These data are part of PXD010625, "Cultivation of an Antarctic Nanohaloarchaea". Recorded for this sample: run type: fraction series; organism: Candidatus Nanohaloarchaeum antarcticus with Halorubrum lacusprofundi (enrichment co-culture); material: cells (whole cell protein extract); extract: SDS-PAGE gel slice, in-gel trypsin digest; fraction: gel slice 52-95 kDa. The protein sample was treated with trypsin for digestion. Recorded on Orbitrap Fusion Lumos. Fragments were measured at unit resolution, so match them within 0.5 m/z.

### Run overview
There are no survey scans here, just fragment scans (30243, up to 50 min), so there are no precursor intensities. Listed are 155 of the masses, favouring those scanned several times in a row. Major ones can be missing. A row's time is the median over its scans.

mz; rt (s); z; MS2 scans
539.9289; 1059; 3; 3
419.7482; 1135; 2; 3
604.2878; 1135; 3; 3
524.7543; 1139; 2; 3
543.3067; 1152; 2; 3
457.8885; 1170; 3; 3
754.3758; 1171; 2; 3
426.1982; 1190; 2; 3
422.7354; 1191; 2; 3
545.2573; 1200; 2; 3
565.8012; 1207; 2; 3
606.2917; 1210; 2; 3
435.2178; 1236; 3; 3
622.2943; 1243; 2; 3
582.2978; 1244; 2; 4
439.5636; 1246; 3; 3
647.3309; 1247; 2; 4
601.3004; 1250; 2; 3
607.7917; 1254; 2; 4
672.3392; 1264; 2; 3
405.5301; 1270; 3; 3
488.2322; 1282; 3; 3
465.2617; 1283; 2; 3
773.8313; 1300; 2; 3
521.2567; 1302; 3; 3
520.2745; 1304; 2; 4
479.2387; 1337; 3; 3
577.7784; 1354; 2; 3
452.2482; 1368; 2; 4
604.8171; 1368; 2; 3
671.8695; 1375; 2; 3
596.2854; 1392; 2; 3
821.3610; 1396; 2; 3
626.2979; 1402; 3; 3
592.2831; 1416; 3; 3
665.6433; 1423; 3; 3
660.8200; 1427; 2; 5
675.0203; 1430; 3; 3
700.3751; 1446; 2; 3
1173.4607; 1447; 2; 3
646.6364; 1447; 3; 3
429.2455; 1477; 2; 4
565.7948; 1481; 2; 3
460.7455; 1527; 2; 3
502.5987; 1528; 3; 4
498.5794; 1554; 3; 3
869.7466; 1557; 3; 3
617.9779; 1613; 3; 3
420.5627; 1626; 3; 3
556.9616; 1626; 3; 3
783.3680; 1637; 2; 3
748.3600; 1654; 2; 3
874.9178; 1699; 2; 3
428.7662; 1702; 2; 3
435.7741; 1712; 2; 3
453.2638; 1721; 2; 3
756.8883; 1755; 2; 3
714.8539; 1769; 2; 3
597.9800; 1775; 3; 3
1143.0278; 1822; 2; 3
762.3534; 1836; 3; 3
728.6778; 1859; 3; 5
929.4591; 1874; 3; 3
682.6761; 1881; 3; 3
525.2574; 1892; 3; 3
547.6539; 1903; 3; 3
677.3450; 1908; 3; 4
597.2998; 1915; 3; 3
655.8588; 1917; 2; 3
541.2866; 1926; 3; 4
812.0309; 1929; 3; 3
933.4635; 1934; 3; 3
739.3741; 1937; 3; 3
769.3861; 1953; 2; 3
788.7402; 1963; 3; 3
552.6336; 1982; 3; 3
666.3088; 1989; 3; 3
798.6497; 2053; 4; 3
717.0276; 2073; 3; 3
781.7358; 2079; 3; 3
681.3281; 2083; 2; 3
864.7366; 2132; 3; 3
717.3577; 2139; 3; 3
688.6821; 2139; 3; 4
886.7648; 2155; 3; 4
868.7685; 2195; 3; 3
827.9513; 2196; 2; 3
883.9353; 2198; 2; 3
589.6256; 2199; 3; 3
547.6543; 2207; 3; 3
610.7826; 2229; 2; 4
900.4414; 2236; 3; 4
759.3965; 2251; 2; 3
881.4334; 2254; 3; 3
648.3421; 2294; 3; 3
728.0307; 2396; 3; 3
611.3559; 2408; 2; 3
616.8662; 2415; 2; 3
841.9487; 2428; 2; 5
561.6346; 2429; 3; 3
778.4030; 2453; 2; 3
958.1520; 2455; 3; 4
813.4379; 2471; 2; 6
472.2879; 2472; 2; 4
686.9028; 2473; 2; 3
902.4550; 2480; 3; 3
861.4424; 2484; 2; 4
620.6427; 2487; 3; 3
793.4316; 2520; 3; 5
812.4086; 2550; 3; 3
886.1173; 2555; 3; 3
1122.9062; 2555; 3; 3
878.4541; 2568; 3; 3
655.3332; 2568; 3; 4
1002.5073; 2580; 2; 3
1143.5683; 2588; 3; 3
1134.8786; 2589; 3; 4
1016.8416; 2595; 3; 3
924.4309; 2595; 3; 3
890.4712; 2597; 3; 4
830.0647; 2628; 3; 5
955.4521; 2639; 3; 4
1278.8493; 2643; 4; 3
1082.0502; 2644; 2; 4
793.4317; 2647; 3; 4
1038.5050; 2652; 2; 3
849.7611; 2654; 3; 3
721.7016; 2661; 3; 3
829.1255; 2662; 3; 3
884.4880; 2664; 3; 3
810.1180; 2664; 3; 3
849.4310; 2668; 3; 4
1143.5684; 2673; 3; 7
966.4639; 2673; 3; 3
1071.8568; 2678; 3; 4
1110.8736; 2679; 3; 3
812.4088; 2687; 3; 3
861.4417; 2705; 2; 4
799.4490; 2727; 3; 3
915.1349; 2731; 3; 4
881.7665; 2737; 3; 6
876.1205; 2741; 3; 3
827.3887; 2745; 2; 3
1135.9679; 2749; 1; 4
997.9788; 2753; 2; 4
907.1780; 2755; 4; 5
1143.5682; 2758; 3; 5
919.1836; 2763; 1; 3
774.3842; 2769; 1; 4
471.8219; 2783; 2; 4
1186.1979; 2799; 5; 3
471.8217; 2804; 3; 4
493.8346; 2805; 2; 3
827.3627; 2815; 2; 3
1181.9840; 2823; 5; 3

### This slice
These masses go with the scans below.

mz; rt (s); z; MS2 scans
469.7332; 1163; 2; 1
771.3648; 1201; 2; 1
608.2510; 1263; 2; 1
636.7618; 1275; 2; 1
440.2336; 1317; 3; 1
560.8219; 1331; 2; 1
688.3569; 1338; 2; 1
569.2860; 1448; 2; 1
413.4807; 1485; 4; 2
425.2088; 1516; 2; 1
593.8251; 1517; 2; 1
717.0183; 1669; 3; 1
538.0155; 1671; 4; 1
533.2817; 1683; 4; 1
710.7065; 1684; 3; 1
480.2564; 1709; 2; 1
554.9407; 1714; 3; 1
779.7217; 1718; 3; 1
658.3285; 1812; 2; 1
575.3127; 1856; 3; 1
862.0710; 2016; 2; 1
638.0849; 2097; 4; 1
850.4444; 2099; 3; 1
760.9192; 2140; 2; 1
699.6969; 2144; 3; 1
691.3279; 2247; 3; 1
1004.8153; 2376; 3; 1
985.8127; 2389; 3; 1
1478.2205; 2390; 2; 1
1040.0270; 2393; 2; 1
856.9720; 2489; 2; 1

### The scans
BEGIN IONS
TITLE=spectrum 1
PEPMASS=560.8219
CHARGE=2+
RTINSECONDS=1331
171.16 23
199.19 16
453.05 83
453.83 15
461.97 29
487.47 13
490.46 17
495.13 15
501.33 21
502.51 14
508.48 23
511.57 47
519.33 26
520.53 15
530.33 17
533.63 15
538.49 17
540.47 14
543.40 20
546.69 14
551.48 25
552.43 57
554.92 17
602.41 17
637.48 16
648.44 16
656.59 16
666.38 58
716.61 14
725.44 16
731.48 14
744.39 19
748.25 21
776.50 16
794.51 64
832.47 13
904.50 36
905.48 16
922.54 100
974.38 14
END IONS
Best candidate: VVQKFTEAAK
Assignment confidence: confident, 99%
Fragment ions:
a2: 171.16
b2: 199.19
y8^2: 461.97
y5-H2O: 501.33
y9^2: 511.57
y5: 519.33
b5: 602.41
y6: 666.38
y7-H2O: 776.50
y7: 794.51
b7: 832.47
y8: 922.54

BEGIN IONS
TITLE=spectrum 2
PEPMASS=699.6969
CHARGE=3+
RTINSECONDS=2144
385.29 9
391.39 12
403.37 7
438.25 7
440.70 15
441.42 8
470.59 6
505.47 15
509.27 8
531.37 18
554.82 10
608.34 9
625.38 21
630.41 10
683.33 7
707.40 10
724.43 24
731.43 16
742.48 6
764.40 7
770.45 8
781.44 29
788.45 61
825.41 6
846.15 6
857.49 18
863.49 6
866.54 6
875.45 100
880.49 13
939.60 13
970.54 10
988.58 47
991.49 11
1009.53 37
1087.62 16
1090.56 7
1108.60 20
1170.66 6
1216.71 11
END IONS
Best candidate: QNDPAVVGVEVISGTVQNNR isolated at M+1
Assignment confidence: confident, 99%
Fragment ions:
y3-H2O: 385.29
b8^2: 391.39
y3: 403.37
b10^2: 505.47
b5-NH3: 509.27
y4: 531.37
b11^2: 554.82
b6-NH3: 608.34
b6: 625.38
y5: 630.41
b14^2: 683.33
b7-NH3: 707.40
b7: 724.43
y6: 731.43
b8-NH3: 764.40
y7-H2O: 770.45
b8: 781.44
y7: 788.45
y8-H2O: 857.49
b9-NH3: 863.49
y8: 875.45
b9: 880.49
y9-H2O: 970.54
y9: 988.58
b10-H2O: 991.49
b10: 1009.53
y10: 1087.62
b11-H2O: 1090.56
b11: 1108.60
y11: 1216.71

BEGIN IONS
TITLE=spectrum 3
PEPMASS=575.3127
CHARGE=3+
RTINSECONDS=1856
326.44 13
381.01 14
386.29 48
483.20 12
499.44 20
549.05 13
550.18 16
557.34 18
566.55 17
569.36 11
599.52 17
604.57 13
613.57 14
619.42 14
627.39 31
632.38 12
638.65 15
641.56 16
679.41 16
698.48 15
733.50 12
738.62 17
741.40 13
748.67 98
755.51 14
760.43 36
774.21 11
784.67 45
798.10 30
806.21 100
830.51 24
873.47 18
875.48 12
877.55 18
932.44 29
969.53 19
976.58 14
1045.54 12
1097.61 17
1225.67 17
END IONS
Best candidate: IDTLRPSWQQLPGGR
Assignment confidence: confident, 99%
Fragment ions:
y4: 386.29
y5: 499.44
prec-H2O^3: 569.36
b5: 599.52
b10-H2O^2: 604.57
b10^2: 613.57
y6: 627.39
y11-H2O^2: 632.38
y11^2: 641.56
b6-NH3: 679.41
y13^2: 748.67
y7: 755.51
y14^2: 806.21
b8: 969.53
b9: 1097.61
b10: 1225.67

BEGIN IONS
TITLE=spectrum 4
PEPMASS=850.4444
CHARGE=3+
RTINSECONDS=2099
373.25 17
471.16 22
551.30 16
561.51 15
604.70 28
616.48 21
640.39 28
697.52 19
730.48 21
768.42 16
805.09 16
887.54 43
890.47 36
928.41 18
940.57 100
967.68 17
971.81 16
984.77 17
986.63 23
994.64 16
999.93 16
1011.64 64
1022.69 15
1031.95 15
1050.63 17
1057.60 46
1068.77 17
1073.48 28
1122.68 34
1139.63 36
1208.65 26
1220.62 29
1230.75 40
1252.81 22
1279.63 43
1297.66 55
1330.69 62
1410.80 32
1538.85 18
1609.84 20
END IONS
Best candidate: YSYHPFSVSASAIQAPINPFKPK
Assignment confidence: fairly confident, 90%
Fragment ions:
y13^3 or y8^2: 471.16
b4: 551.30
b10-H2O^2 or y10-H2O^2: 561.51
y5: 616.48
b12-H2O^2: 640.39
y6: 730.48
y8: 940.57
b18^2: 967.68
y9-NH3: 994.64
y19^2: 999.93
y9: 1011.64
y20^2: 1068.77
y10-NH3: 1122.68
y10 or b10: 1139.63
b11-H2O: 1208.65
y11: 1252.81
b12-H2O: 1279.63
b12: 1297.66
y13 or b13: 1410.80
b14: 1538.85
b15: 1609.84

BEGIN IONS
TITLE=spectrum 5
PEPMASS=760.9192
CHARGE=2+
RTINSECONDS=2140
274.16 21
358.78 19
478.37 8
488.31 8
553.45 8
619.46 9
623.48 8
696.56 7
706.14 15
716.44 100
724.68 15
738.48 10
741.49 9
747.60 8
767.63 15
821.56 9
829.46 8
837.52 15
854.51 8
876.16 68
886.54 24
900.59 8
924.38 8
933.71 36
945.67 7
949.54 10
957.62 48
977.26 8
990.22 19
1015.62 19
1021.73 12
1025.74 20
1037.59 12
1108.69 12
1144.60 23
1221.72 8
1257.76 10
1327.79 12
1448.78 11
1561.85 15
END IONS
Best candidate: SIVLATVVDGEYVR
Assignment confidence: fairly confident, 90%
Fragment ions:
y2: 274.16
y5: 623.48
y6: 738.48
y7: 837.52
y9: 1037.59
y10: 1108.69
y11: 1221.72

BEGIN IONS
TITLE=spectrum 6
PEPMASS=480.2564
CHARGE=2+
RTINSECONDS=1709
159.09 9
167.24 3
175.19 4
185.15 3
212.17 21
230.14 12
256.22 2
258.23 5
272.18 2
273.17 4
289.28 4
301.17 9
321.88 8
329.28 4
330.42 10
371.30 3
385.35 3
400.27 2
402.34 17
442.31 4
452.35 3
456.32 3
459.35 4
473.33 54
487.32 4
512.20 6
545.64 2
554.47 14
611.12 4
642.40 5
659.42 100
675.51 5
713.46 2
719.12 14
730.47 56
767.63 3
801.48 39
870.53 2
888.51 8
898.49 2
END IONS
Best candidate: ASAAWALNR
Assignment confidence: confident, 99%
Fragment ions:
y1: 175.19
b3-H2O: 212.17
b3: 230.14
y2-NH3: 272.18
a4: 273.17
y2: 289.28
b4: 301.17
y5^2: 330.42
y3-NH3: 385.35
y3: 402.34
y4-NH3: 456.32
a5: 459.35
y4: 473.33
b5: 487.32
y5-NH3: 642.40
y5: 659.42
y6-NH3: 713.46
y6: 730.47
y7: 801.48
y8-H2O: 870.53
y8: 888.51

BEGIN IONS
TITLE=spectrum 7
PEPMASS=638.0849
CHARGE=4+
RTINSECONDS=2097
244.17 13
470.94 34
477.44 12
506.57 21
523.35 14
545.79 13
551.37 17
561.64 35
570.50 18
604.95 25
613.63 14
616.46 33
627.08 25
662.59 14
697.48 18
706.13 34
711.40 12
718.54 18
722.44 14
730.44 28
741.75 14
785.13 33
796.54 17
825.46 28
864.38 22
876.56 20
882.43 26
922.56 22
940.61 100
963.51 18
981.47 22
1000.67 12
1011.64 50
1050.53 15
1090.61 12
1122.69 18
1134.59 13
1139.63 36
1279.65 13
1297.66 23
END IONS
Same neutral mass as scan 4, in a different charge state and at about the same time. Recurring here: scan 4's b12, y5, y6, y8 and y9.
Best candidate: YSYHPFSVSASAIQAPINPFKPK
Assignment confidence: confident, 99%
Fragment ions:
y2: 244.17
y8^2 or y13^3: 470.94
y9^2: 506.57
b10^2 or y10^2: 570.50
b11-H2O^2: 604.95
b11^2: 613.63
y5: 616.46
y11^2: 627.08
y12^2: 662.59
y13^2 or b13^2: 706.13
y6: 730.44
y14^2: 741.75
y15^2: 785.13
b15-H2O^2 or y22^3: 796.54
y7-H2O or y16-H2O^2: 825.46
b7-H2O: 864.38
b7: 882.43
y8-H2O: 922.56
y8: 940.61
b8-H2O: 963.51
b8: 981.47
y9: 1011.64
b9-H2O: 1050.53
y10-NH3: 1122.69
y10 or b10: 1139.63
b12-H2O: 1279.65
b12: 1297.66

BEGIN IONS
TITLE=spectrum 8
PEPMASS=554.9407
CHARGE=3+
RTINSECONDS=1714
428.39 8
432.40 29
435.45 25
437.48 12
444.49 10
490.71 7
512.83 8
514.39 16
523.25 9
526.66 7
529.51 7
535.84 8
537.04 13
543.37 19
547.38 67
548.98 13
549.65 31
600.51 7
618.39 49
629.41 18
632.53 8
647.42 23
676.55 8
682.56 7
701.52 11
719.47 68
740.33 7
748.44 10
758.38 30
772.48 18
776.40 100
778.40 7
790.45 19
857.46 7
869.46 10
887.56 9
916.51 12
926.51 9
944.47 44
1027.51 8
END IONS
Best candidate: EFRVDEPATADSLGR
Assignment confidence: confident, 99%
Fragment ions:
b7-H2O^2: 428.39
y4: 432.40
y9-H2O^2: 435.45
b7^2: 437.48
y9^2: 444.49
b4-H2O or b9-H2O^2: 514.39
b9^2: 523.25
y5: 547.38
prec-H2O^3: 548.98
y6-H2O: 600.51
y6: 618.39
b5-H2O: 629.41
b5: 647.42
y7: 719.47
a6: 748.44
b6-H2O or y14-H2O^2: 758.38
y8-H2O: 772.48
b6: 776.40
y8: 790.45
y9: 887.56
b8-H2O: 926.51
b8: 944.47
b9-H2O: 1027.51

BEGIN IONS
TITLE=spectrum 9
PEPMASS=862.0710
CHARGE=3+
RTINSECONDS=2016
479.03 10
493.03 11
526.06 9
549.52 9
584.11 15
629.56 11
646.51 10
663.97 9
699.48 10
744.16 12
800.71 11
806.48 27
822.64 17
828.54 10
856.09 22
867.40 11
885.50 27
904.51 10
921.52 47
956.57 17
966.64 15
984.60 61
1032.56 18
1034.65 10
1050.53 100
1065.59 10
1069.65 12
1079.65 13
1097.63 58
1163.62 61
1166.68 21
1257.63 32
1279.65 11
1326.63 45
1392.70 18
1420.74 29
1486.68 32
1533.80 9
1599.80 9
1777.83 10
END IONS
Best candidate: EIGRQDEGVLC[Carbamidomethyl]YIEDC[Carbamidomethyl]TNAGRK isolated at M+1
Assignment confidence: confident, 99%
Fragment ions:
b9^2: 493.03
y9^2: 526.06
b10^2: 549.52
b11^2: 629.56
y6: 646.51
y11^2: 663.97
b6: 699.48
y12^2: 744.16
y13^2: 800.71
y7: 806.48
b7: 828.54
prec-H2O^3: 856.09
b8-H2O: 867.40
b8: 885.50
y8-NH3: 904.51
y8: 921.52
a9: 956.57
b9: 984.60
y9-H2O: 1032.56
y9: 1050.53
a10: 1069.65
b10-H2O: 1079.65
b10: 1097.63
y10: 1163.62
b11: 1257.63
y11: 1326.63
b12: 1420.74
y12: 1486.68
b13: 1533.80
y13: 1599.80
b15: 1777.83

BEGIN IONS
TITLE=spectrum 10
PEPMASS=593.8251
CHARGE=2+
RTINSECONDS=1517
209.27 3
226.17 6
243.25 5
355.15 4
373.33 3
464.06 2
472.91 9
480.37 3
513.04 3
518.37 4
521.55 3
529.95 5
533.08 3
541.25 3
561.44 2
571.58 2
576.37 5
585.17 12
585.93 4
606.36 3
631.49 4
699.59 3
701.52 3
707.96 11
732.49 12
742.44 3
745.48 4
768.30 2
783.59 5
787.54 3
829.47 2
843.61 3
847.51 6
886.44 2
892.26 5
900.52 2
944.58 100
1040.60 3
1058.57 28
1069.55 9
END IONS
Best candidate: KNPDTLELTR
Assignment confidence: confident, 99%
Fragment ions:
b2-NH3: 226.17
b2: 243.25
y8^2: 472.91
y4: 518.37
y9^2: 529.95
prec-H2O^2: 585.17
y5: 631.49
y6: 732.49
y7-H2O: 829.47
y7: 847.51
y8: 944.58
y9-H2O: 1040.60
y9: 1058.57

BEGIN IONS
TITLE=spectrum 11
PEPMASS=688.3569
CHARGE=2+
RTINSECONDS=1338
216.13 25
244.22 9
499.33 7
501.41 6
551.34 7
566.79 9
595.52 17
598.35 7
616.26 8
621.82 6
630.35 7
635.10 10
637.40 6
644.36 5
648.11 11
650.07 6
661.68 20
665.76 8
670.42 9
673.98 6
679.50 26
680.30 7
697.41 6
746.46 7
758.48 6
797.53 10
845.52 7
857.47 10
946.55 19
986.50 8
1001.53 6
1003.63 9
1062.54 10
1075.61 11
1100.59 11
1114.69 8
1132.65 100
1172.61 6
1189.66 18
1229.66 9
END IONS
Best candidate: SVGE[Carbamidomethyl]TVNKEVEK
Assignment confidence: tentative, 40%
Alternatives: [Carbamidomethyl]-SVGETVNKEVEK (doubtful, 25%)
Fragment ions for the leading candidate:
a3: 216.13
b3: 244.22
b9^2: 501.41
y9^2: 566.79
y10^2: 595.52
b6: 630.35
prec-H2O^2: 679.50
y6: 746.46
y7: 845.52
y8: 946.55
b9: 1001.53
b10: 1100.59
y9-H2O: 1114.69
y9: 1132.65
y10-NH3: 1172.61
y10: 1189.66
b11: 1229.66

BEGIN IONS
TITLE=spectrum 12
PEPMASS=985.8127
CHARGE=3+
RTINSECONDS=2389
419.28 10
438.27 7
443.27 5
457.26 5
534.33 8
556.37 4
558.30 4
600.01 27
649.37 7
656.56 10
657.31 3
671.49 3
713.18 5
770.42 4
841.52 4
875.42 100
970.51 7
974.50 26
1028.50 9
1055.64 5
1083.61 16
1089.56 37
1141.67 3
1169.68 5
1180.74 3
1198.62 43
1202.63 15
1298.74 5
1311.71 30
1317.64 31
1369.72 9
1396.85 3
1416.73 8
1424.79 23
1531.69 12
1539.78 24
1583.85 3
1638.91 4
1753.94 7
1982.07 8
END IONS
Best candidate: AVAENAERELDLLDVDLDVPEDDFPR
Assignment confidence: confident, 99%
Fragment ions:
y3: 419.28
y7^2: 438.27
a5: 457.26
y4: 534.33
b6: 556.37
b11^2: 600.01
y5: 649.37
b12^2: 656.56
b13^2: 713.18
b14^2: 770.42
b8: 841.52
y7: 875.42
b9: 970.51
y8: 974.50
a10: 1055.64
b10: 1083.61
y9: 1089.56
b11-H2O: 1180.74
b11: 1198.62
y10: 1202.63
b12: 1311.71
y11: 1317.64
y12: 1416.73
b13: 1424.79
y13: 1531.69
b14: 1539.78
b15: 1638.91
b16: 1753.94
b18: 1982.07

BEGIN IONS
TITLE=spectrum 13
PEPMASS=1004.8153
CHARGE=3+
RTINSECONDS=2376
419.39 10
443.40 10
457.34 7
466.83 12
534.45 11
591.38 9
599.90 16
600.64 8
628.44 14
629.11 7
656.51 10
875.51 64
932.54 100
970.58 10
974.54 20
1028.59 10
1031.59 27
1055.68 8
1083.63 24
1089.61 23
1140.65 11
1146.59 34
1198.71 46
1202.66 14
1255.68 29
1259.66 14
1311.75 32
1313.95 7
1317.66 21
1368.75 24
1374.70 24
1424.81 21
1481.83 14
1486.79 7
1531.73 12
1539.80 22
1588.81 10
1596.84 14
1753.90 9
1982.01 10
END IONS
Best candidate: AVAENAERELDLLDVDLDVPEDD[Carbamidomethyl]FPR
Assignment confidence: doubtful, 30%
Alternatives: AVAENAERELDLLDVDLDVPED[Carbamidomethyl]DFPR (doubtful, 20%); AVAENAERELDLLDVDLDVPE[Carbamidomethyl]DDFPR (doubtful, 15%)
Fragment ions for the leading candidate:
y3: 419.39
a5: 457.34
y7^2: 466.83
y4: 591.38
b11^2: 599.90
b12^2: 656.51
y22-H2O^3: 875.51
y7: 932.54
b9: 970.58
y8: 1031.59
a10: 1055.68
b10: 1083.63
b20^2: 1089.61
y9: 1146.59
b11: 1198.71
b22-H2O^2: 1202.66
y21-H2O^2: 1255.68
y10: 1259.66
b12: 1311.75
y11: 1374.70
b13: 1424.81
b14: 1539.80
y13: 1588.81
b16: 1753.90
b18: 1982.01

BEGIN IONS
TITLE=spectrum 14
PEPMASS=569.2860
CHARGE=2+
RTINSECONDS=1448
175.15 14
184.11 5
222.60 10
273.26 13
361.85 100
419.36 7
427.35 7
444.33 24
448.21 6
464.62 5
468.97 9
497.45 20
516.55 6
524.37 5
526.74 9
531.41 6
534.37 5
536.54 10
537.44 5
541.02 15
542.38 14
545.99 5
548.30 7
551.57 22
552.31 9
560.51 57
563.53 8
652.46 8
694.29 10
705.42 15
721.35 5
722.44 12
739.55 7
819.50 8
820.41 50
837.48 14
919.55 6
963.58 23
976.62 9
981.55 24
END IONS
Best candidate: GSGVDYDLRR
Assignment confidence: confident, 98%
Fragment ions:
y1: 175.15
b3-H2O: 184.11
a4: 273.26
y5^2: 361.85
y6^2: 419.36
y3-NH3: 427.35
y3: 444.33
y7^2: 468.97
y8^2: 497.45
y9^2: 541.02
y4-NH3: 542.38
prec-H2O^2: 560.51
b7: 694.29
y5-NH3: 705.42
y5: 722.44
y6-H2O: 819.50
y6-NH3: 820.41
y6: 837.48
y7-NH3: 919.55
b9: 963.58

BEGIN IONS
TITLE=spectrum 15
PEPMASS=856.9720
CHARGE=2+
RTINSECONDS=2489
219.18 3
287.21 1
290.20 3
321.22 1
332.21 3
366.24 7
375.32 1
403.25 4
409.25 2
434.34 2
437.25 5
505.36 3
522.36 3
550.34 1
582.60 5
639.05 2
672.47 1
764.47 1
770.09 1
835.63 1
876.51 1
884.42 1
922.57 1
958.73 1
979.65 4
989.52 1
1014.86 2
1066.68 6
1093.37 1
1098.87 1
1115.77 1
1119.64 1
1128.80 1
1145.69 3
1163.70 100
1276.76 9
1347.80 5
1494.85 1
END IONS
Best candidate: FAFALPSGSYATVLLR
Assignment confidence: confident, 99%
Fragment ions:
b2: 219.18
b3: 366.24
a4: 409.25
b4: 437.25
a5: 522.36
b5: 550.34
y11^2: 582.60
y6: 672.47
y9: 979.65
y10: 1066.68
y11-H2O: 1145.69
y11: 1163.70
y12: 1276.76
y13: 1347.80

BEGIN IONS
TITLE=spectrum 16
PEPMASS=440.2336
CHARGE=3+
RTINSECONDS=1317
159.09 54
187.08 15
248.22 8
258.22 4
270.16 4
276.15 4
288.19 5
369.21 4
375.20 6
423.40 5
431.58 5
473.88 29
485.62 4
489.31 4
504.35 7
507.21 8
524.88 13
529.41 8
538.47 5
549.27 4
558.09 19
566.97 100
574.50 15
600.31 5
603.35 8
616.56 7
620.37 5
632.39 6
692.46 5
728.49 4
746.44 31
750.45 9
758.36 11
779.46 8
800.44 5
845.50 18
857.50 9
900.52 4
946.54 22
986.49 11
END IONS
Best candidate: SVGETVNKEVEK
Assignment confidence: confident, 99%
Fragment ions:
a2: 159.09
b2: 187.08
y2-H2O: 258.22
y2: 276.15
y3: 375.20
y7^2: 423.40
y8^2: 473.88
y4: 504.35
y9-H2O^2: 529.41
y9^2: 538.47
y10-H2O^2: 558.09
y10^2: 566.97
y11^2: 616.56
y5: 632.39
y6-H2O: 728.49
y6: 746.44
y7: 845.50
y8: 946.54

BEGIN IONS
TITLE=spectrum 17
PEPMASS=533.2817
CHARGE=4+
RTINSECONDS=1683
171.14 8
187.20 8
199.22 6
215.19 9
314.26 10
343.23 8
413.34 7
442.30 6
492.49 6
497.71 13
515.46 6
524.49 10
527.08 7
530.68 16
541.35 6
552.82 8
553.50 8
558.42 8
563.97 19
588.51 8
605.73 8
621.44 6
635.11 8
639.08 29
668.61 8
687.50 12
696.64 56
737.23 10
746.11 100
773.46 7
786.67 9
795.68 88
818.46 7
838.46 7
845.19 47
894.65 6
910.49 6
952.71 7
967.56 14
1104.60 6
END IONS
Best candidate: AGVDVVVVDTAHGHSQGVINR
Assignment confidence: confident, 99%
Fragment ions:
b4: 343.23
b5: 442.30
y14^3: 497.71
y15^3: 530.68
y10^2: 552.82
y5: 558.42
y16^3: 563.97
y11^2: 588.51
y18^3: 635.11
y12^2: 639.08
y13-H2O^2 or y20^3: 687.50
y13^2: 696.64
y14-H2O^2 or y14-NH3^2: 737.23
y14^2: 746.11
y7: 773.46
y15-H2O^2 or b16^2: 786.67
y15^2: 795.68
y16^2: 845.19
y17^2: 894.65
y8: 910.49
y9: 967.56
y10: 1104.60

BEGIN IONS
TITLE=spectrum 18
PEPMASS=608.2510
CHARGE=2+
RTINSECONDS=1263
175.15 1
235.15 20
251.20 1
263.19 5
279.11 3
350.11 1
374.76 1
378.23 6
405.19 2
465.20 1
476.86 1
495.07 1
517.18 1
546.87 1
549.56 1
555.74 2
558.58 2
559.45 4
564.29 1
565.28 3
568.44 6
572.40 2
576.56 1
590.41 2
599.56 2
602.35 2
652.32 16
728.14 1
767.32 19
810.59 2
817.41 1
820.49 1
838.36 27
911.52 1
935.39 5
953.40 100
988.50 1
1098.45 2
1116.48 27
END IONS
Best candidate: VYDADSC[Carbamidomethyl]TER
Assignment confidence: confident, 99%
Fragment ions:
y1: 175.15
a2: 235.15
b2: 263.19
b3: 378.23
y3: 405.19
b5: 564.29
y4: 565.28
y5: 652.32
y6: 767.32
y7: 838.36
y8-H2O: 935.39
y8: 953.40
y9: 1116.48

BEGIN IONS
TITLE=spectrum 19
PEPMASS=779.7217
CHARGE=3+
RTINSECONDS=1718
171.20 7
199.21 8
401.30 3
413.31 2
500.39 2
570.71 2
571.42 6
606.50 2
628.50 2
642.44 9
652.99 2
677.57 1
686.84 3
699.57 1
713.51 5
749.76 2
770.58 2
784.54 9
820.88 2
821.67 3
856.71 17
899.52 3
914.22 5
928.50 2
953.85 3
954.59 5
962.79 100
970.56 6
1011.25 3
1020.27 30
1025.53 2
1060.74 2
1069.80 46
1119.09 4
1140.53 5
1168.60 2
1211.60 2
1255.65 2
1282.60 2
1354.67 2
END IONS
Best candidate: VVVDPDAAAREGADADAAAAVPER isolated at M+1
Assignment confidence: confident, 99%
Fragment ions:
a2: 171.20
b2: 199.21
y3: 401.30
b4: 413.31
y4: 500.39
y5: 571.42
y6: 642.44
y7: 713.51
y8: 784.54
y18^2: 856.71
y9: 899.52
y19^2: 914.22
y20^2: 962.79
y10: 970.56
y21-H2O^2: 1011.25
y21^2: 1020.27
y22^2: 1069.80
y23^2: 1119.09

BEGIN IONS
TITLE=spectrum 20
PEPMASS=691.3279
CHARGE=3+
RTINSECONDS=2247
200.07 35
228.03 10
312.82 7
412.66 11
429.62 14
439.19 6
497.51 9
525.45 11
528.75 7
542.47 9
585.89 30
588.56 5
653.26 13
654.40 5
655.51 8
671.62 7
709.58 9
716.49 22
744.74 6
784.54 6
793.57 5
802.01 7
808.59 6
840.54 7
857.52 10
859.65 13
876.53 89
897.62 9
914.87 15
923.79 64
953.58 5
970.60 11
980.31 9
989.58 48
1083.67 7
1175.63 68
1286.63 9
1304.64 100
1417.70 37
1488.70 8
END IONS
Best candidate: LIGADNAIEWIC[Carbamidomethyl]MGSEHR
Assignment confidence: confident, 99%
Fragment ions:
b10^2: 542.47
y9^2: 588.56
y10^2: 653.26
b7: 655.51
y11^2: 709.58
y6: 716.49
y13^2: 802.01
y14^2: 859.65
y7: 876.53
b9: 897.62
y16^2: 923.79
y17^2: 980.31
y8: 989.58
b10: 1083.67
y9: 1175.63
y10-H2O: 1286.63
y10: 1304.64
y11: 1417.70
y12: 1488.70

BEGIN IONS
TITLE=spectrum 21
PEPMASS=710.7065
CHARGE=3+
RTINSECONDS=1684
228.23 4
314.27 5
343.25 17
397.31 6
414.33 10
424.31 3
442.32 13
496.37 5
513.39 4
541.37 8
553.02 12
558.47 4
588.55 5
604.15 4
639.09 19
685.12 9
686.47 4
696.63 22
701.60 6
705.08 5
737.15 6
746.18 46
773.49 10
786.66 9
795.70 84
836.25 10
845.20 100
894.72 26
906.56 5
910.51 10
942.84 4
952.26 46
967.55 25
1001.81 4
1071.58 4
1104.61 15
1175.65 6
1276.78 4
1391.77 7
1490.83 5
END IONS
The same neutral mass as scan 17, at another charge and at about the same time. Recurring here: scan 17's y10^2, y11^2, y12^2, y13^2, y14^2, y15^2, y16^2 and y17^2.
Best candidate: AGVDVVVVDTAHGHSQGVINR
Assignment confidence: confident, 99%
Fragment ions:
b3: 228.23
b4: 343.25
a5: 414.33
b5-H2O: 424.31
b5: 442.32
a6: 513.39
b6: 541.37
y10^2: 553.02
y5: 558.47
y11^2: 588.55
y12^2: 639.09
y6: 686.47
y13^2: 696.63
prec-H2O^3: 705.08
y14-H2O^2: 737.15
y14^2: 746.18
y7: 773.49
y15-H2O^2 or b16^2: 786.66
y15^2: 795.70
y16-H2O^2: 836.25
y16^2: 845.20
y17^2: 894.72
y8: 910.51
y18^2: 952.26
y9: 967.55
y19^2: 1001.81
y10: 1104.61
y11: 1175.65
y12: 1276.78
y13: 1391.77
y14: 1490.83

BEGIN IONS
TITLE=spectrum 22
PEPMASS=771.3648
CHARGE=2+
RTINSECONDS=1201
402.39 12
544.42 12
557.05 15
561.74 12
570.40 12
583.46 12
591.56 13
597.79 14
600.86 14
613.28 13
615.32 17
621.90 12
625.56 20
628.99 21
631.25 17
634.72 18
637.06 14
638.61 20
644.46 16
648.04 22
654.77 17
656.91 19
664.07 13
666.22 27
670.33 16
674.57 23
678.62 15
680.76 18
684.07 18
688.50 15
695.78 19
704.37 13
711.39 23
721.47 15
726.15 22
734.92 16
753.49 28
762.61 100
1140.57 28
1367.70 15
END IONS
Best candidate: C[Carbamidomethyl]SALAAQEHGDARR
Assignment confidence: fairly confident, 90%
Fragment ions:
y3: 402.39
y12^2: 648.04
y6: 711.39
prec-H2O^2: 762.61
b11: 1140.57
b13: 1367.70

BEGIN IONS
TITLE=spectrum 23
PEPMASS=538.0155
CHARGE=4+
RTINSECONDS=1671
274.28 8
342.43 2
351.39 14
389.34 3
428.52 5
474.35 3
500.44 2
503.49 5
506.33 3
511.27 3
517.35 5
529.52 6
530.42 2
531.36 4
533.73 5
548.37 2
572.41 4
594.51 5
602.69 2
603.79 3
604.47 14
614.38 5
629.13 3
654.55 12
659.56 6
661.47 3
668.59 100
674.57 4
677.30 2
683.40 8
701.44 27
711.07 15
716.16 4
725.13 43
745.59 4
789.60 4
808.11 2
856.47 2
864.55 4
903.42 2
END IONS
Best candidate: RYPGGQEDRFEIPSQDVR
Assignment confidence: confident, 99%
Fragment ions:
y2: 274.28
y6^2: 351.39
b4: 474.35
y4: 517.35
b5: 531.36
y5: 604.47
b11^2: 668.59
y6-H2O: 683.40
y6: 701.44
b12^2: 725.13
b8: 903.42

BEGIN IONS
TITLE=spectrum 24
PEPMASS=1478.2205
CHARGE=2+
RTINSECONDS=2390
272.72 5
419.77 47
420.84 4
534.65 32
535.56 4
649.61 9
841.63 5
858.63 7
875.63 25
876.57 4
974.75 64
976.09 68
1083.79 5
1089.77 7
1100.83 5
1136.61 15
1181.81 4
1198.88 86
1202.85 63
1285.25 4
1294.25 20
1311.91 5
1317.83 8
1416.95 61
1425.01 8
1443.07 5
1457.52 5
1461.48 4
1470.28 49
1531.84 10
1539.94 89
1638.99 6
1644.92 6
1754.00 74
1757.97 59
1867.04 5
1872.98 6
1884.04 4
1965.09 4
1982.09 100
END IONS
The same neutral mass as scan 12, in a different charge state and at about the same time. Recurring here: that scan's y5, y7, y8, y9, y10, y11, y12 and y13.
Best candidate: AVAENAERELDLLDVDLDVPEDDFPR
Assignment confidence: confident, 99%
Fragment ions:
y4: 534.65
y4 isotope: 535.56
y5: 649.61
b8: 841.63
y7-NH3: 858.63
y7: 875.63
y7 isotope: 876.57
y8: 974.75
b10: 1083.79
y9: 1089.77
b11-NH3: 1181.81
b11: 1198.88
y10: 1202.85
b12: 1311.91
y11: 1317.83
y12: 1416.95
b13: 1425.01
y25^2: 1443.07
y13: 1531.84
b14: 1539.94
b15: 1638.99
y14: 1644.92
b16: 1754.00
y15: 1757.97
b17: 1867.04
y16: 1872.98
b18-NH3: 1965.09
b18: 1982.09

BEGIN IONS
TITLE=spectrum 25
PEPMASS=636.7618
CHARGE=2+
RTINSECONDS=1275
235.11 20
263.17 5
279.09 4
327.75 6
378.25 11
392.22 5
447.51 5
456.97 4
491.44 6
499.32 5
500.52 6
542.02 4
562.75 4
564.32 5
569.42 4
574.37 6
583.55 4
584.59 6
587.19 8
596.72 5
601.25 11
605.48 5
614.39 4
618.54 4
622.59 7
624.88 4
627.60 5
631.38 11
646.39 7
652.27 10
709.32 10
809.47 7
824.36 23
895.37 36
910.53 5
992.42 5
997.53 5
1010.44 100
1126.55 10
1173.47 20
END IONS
Against scan 18, the neutral mass is about 57.02 Da heavier. Shared peaks include scan 18's b2, b3 and b5. Shifted by that mass: scan 18's y5 to 709.32, y6 to 824.36, y7 to 895.37, y8 to 1010.44, y9 to 1173.47.
Best candidate: VYDADSC[Carbamidomethyl]TE[Carbamidomethyl]R
Assignment confidence: leaning, 65%
Fragment ions:
a2: 235.11
b2: 263.17
b3: 378.25
b5: 564.32
y9^2: 587.19
y5: 709.32
y6: 824.36
y7: 895.37
y8-H2O: 992.42
y8: 1010.44
y9: 1173.47

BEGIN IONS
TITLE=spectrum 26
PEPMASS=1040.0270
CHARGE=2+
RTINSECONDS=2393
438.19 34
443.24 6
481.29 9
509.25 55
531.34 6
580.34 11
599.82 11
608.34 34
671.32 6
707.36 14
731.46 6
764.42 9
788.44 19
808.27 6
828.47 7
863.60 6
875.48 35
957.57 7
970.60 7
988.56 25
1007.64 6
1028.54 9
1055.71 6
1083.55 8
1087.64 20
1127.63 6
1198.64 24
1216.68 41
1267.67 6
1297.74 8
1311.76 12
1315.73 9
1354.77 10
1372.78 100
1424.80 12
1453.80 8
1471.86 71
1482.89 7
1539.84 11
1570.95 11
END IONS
Best candidate: [Gln->pyro-Glu]-QNDPAVVGVEVISGTVQNNR
Assignment confidence: confident, 99%
Fragment ions:
b4: 438.19
a5: 481.29
b5: 509.25
y4: 531.34
a6: 580.34
y11-H2O^2: 599.82
b6: 608.34
b7: 707.36
y6: 731.46
b8: 764.42
y7: 788.44
b9: 863.60
y8: 875.48
y9-H2O: 970.60
y9: 988.56
y10: 1087.64
y11-H2O: 1198.64
y11: 1216.68
y12-H2O: 1297.74
y12: 1315.73
y13-H2O: 1354.77
y13: 1372.78
y14-H2O: 1453.80
y14: 1471.86
y15: 1570.95

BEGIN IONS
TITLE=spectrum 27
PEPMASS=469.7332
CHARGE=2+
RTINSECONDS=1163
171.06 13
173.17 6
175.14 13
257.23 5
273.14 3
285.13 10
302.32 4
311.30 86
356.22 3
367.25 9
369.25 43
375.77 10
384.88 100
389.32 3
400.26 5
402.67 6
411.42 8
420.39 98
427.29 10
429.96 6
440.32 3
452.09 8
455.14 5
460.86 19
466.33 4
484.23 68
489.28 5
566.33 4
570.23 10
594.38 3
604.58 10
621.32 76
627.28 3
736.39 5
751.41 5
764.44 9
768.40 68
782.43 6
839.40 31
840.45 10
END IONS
Best candidate: VAFHDGHR
Assignment confidence: confident, 99%
Fragment ions:
b2: 171.06
y1: 175.14
y5^2: 311.30
y3: 369.25
y6-H2O^2: 375.77
y6^2: 384.88
y7^2: 420.39
a4: 427.29
b4: 455.14
prec-H2O^2: 460.86
y4-H2O: 466.33
y4: 484.23
b5: 570.23
y5: 621.32
b6: 627.28
a7: 736.39
y6-NH3: 751.41
b7: 764.44
y6: 768.40
y7: 839.40
y7 isotope: 840.45

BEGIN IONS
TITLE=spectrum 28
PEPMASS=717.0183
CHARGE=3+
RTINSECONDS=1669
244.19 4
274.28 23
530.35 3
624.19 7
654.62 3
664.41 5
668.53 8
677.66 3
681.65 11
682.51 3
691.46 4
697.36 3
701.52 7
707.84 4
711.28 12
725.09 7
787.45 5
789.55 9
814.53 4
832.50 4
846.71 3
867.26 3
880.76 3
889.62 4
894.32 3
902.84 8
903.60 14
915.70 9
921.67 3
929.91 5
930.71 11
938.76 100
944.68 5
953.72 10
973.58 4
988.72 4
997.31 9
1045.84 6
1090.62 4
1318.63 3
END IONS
The same neutral mass as scan 23, at another charge and at about the same time. Shared peaks include that scan's b8, b11^2, b12^2, y2 and y6.
Best candidate: RYPGGQEDRFEIPSQDVR
Assignment confidence: confident, 99%
Fragment ions:
y2: 274.28
b9^2: 530.35
y10^2: 624.19
b11^2: 668.53
y11^2: 681.65
y6: 701.52
prec-H2O^3: 711.28
b12^2: 725.09
y7: 814.53
y15^2: 867.26
b8: 903.60
y16^2: 915.70
b16^2: 938.76
y17^2: 997.31
y9: 1090.62
b11-NH3: 1318.63

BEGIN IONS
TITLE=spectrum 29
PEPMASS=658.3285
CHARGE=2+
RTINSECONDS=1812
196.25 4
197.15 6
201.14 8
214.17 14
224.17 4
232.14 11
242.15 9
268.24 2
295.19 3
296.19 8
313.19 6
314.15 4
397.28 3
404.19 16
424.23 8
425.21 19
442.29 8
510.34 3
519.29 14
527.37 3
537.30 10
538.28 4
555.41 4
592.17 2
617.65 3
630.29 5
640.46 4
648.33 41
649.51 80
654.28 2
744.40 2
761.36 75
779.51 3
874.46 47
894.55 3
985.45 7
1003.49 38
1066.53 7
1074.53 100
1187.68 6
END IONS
Best candidate: QLAEIIEDGDGR
Assignment confidence: confident, 99%
Fragment ions:
a2 or y2-H2O: 214.17
b2-H2O: 224.17
y2: 232.14
b2: 242.15
b3-H2O: 295.19
b3-NH3: 296.19
b3: 313.19
y4: 404.19
b4-H2O: 424.23
b4-NH3: 425.21
b4: 442.29
y5: 519.29
a5: 527.37
b5-H2O: 537.30
b5: 555.41
y6-H2O: 630.29
a6: 640.46
y6: 648.33
prec-H2O^2: 649.51
y7-NH3: 744.40
y7: 761.36
b7-H2O: 779.51
y8: 874.46
b8-H2O: 894.55
y9-H2O: 985.45
y9: 1003.49
b10-H2O: 1066.53
y10: 1074.53
y11: 1187.68

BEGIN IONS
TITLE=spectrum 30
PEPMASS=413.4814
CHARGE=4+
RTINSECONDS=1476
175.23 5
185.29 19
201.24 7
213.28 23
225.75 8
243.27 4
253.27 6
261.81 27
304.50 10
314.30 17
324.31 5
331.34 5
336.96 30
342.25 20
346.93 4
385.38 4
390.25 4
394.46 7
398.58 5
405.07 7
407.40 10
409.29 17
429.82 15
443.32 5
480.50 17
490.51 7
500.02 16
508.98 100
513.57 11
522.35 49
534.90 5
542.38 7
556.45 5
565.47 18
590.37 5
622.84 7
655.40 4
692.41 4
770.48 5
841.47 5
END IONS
Best candidate: IRHDIGTADLVERR
Assignment confidence: confident, 99%
Fragment ions:
y1: 175.23
b4^2: 261.81
y2-NH3: 314.30
y2: 331.34
y5^2: 336.96
b6^2: 346.93
b3-NH3: 390.25
y6^2: 394.46
b3: 407.40
prec-H2O^4: 409.29
y7^2: 429.82
y3-NH3: 443.32
y8^2: 480.50
b9^2: 490.51
y9-H2O^2: 500.02
y9^2: 508.98
y13^3: 513.57
b4: 522.35
y4-NH3: 542.38
y10^2: 565.47
y11^2: 622.84
y5-NH3: 655.40
b6: 692.41
y6-NH3: 770.48
y7-NH3: 841.47

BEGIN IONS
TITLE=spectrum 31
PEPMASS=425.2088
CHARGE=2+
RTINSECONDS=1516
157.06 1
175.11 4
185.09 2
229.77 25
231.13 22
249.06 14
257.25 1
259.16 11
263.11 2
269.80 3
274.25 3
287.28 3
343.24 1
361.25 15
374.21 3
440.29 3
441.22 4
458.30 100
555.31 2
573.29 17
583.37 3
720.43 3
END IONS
Best candidate: EFDPSVR
Assignment confidence: confident, 99%
Fragment ions:
y1: 175.11
y4^2: 229.77
a2: 249.06
b2-H2O: 259.16
y2: 274.25
y5^2: 287.28
y3-H2O: 343.24
y3: 361.25
b3-H2O: 374.21
y4-H2O: 440.29
y4-NH3: 441.22
y4: 458.30
y5-H2O: 555.31
y5: 573.29
y6: 720.43

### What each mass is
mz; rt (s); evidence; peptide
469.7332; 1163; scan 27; VAFHDGHR
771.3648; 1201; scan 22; C[Carbamidomethyl]SALAAQEHGDARR
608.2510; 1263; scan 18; VYDADSC[Carbamidomethyl]TER
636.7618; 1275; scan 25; VYDADSC[Carbamidomethyl]TE[Carbamidomethyl]R (uncertain)
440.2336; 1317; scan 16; SVGETVNKEVEK
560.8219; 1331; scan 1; VVQKFTEAAK
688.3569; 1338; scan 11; SVGE[Carbamidomethyl]TVNKEVEK (only a guess)
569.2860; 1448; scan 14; GSGVDYDLRR
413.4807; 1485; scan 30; IRHDIGTADLVERR
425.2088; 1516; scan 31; EFDPSVR
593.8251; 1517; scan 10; KNPDTLELTR
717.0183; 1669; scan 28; RYPGGQEDRFEIPSQDVR
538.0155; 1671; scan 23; RYPGGQEDRFEIPSQDVR
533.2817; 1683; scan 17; AGVDVVVVDTAHGHSQGVINR
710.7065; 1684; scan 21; AGVDVVVVDTAHGHSQGVINR
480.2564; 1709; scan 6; ASAAWALNR
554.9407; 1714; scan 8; EFRVDEPATADSLGR
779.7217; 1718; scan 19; VVVDPDAAAREGADADAAAAVPER isolated at M+1
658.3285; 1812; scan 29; QLAEIIEDGDGR
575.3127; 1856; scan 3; IDTLRPSWQQLPGGR
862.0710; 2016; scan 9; EIGRQDEGVLC[Carbamidomethyl]YIEDC[Carbamidomethyl]TNAGRK isolated at M+1
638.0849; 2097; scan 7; YSYHPFSVSASAIQAPINPFKPK
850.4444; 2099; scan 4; YSYHPFSVSASAIQAPINPFKPK
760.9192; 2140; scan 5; SIVLATVVDGEYVR
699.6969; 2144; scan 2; QNDPAVVGVEVISGTVQNNR isolated at M+1
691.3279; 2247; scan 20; LIGADNAIEWIC[Carbamidomethyl]MGSEHR
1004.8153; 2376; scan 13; AVAENAERELDLLDVDLDVPEDD[Carbamidomethyl]FPR (only a guess)
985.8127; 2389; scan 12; AVAENAERELDLLDVDLDVPEDDFPR
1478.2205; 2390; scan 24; AVAENAERELDLLDVDLDVPEDDFPR
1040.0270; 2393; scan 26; [Gln->pyro-Glu]-QNDPAVVGVEVISGTVQNNR
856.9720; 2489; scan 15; FAFALPSGSYATVLLR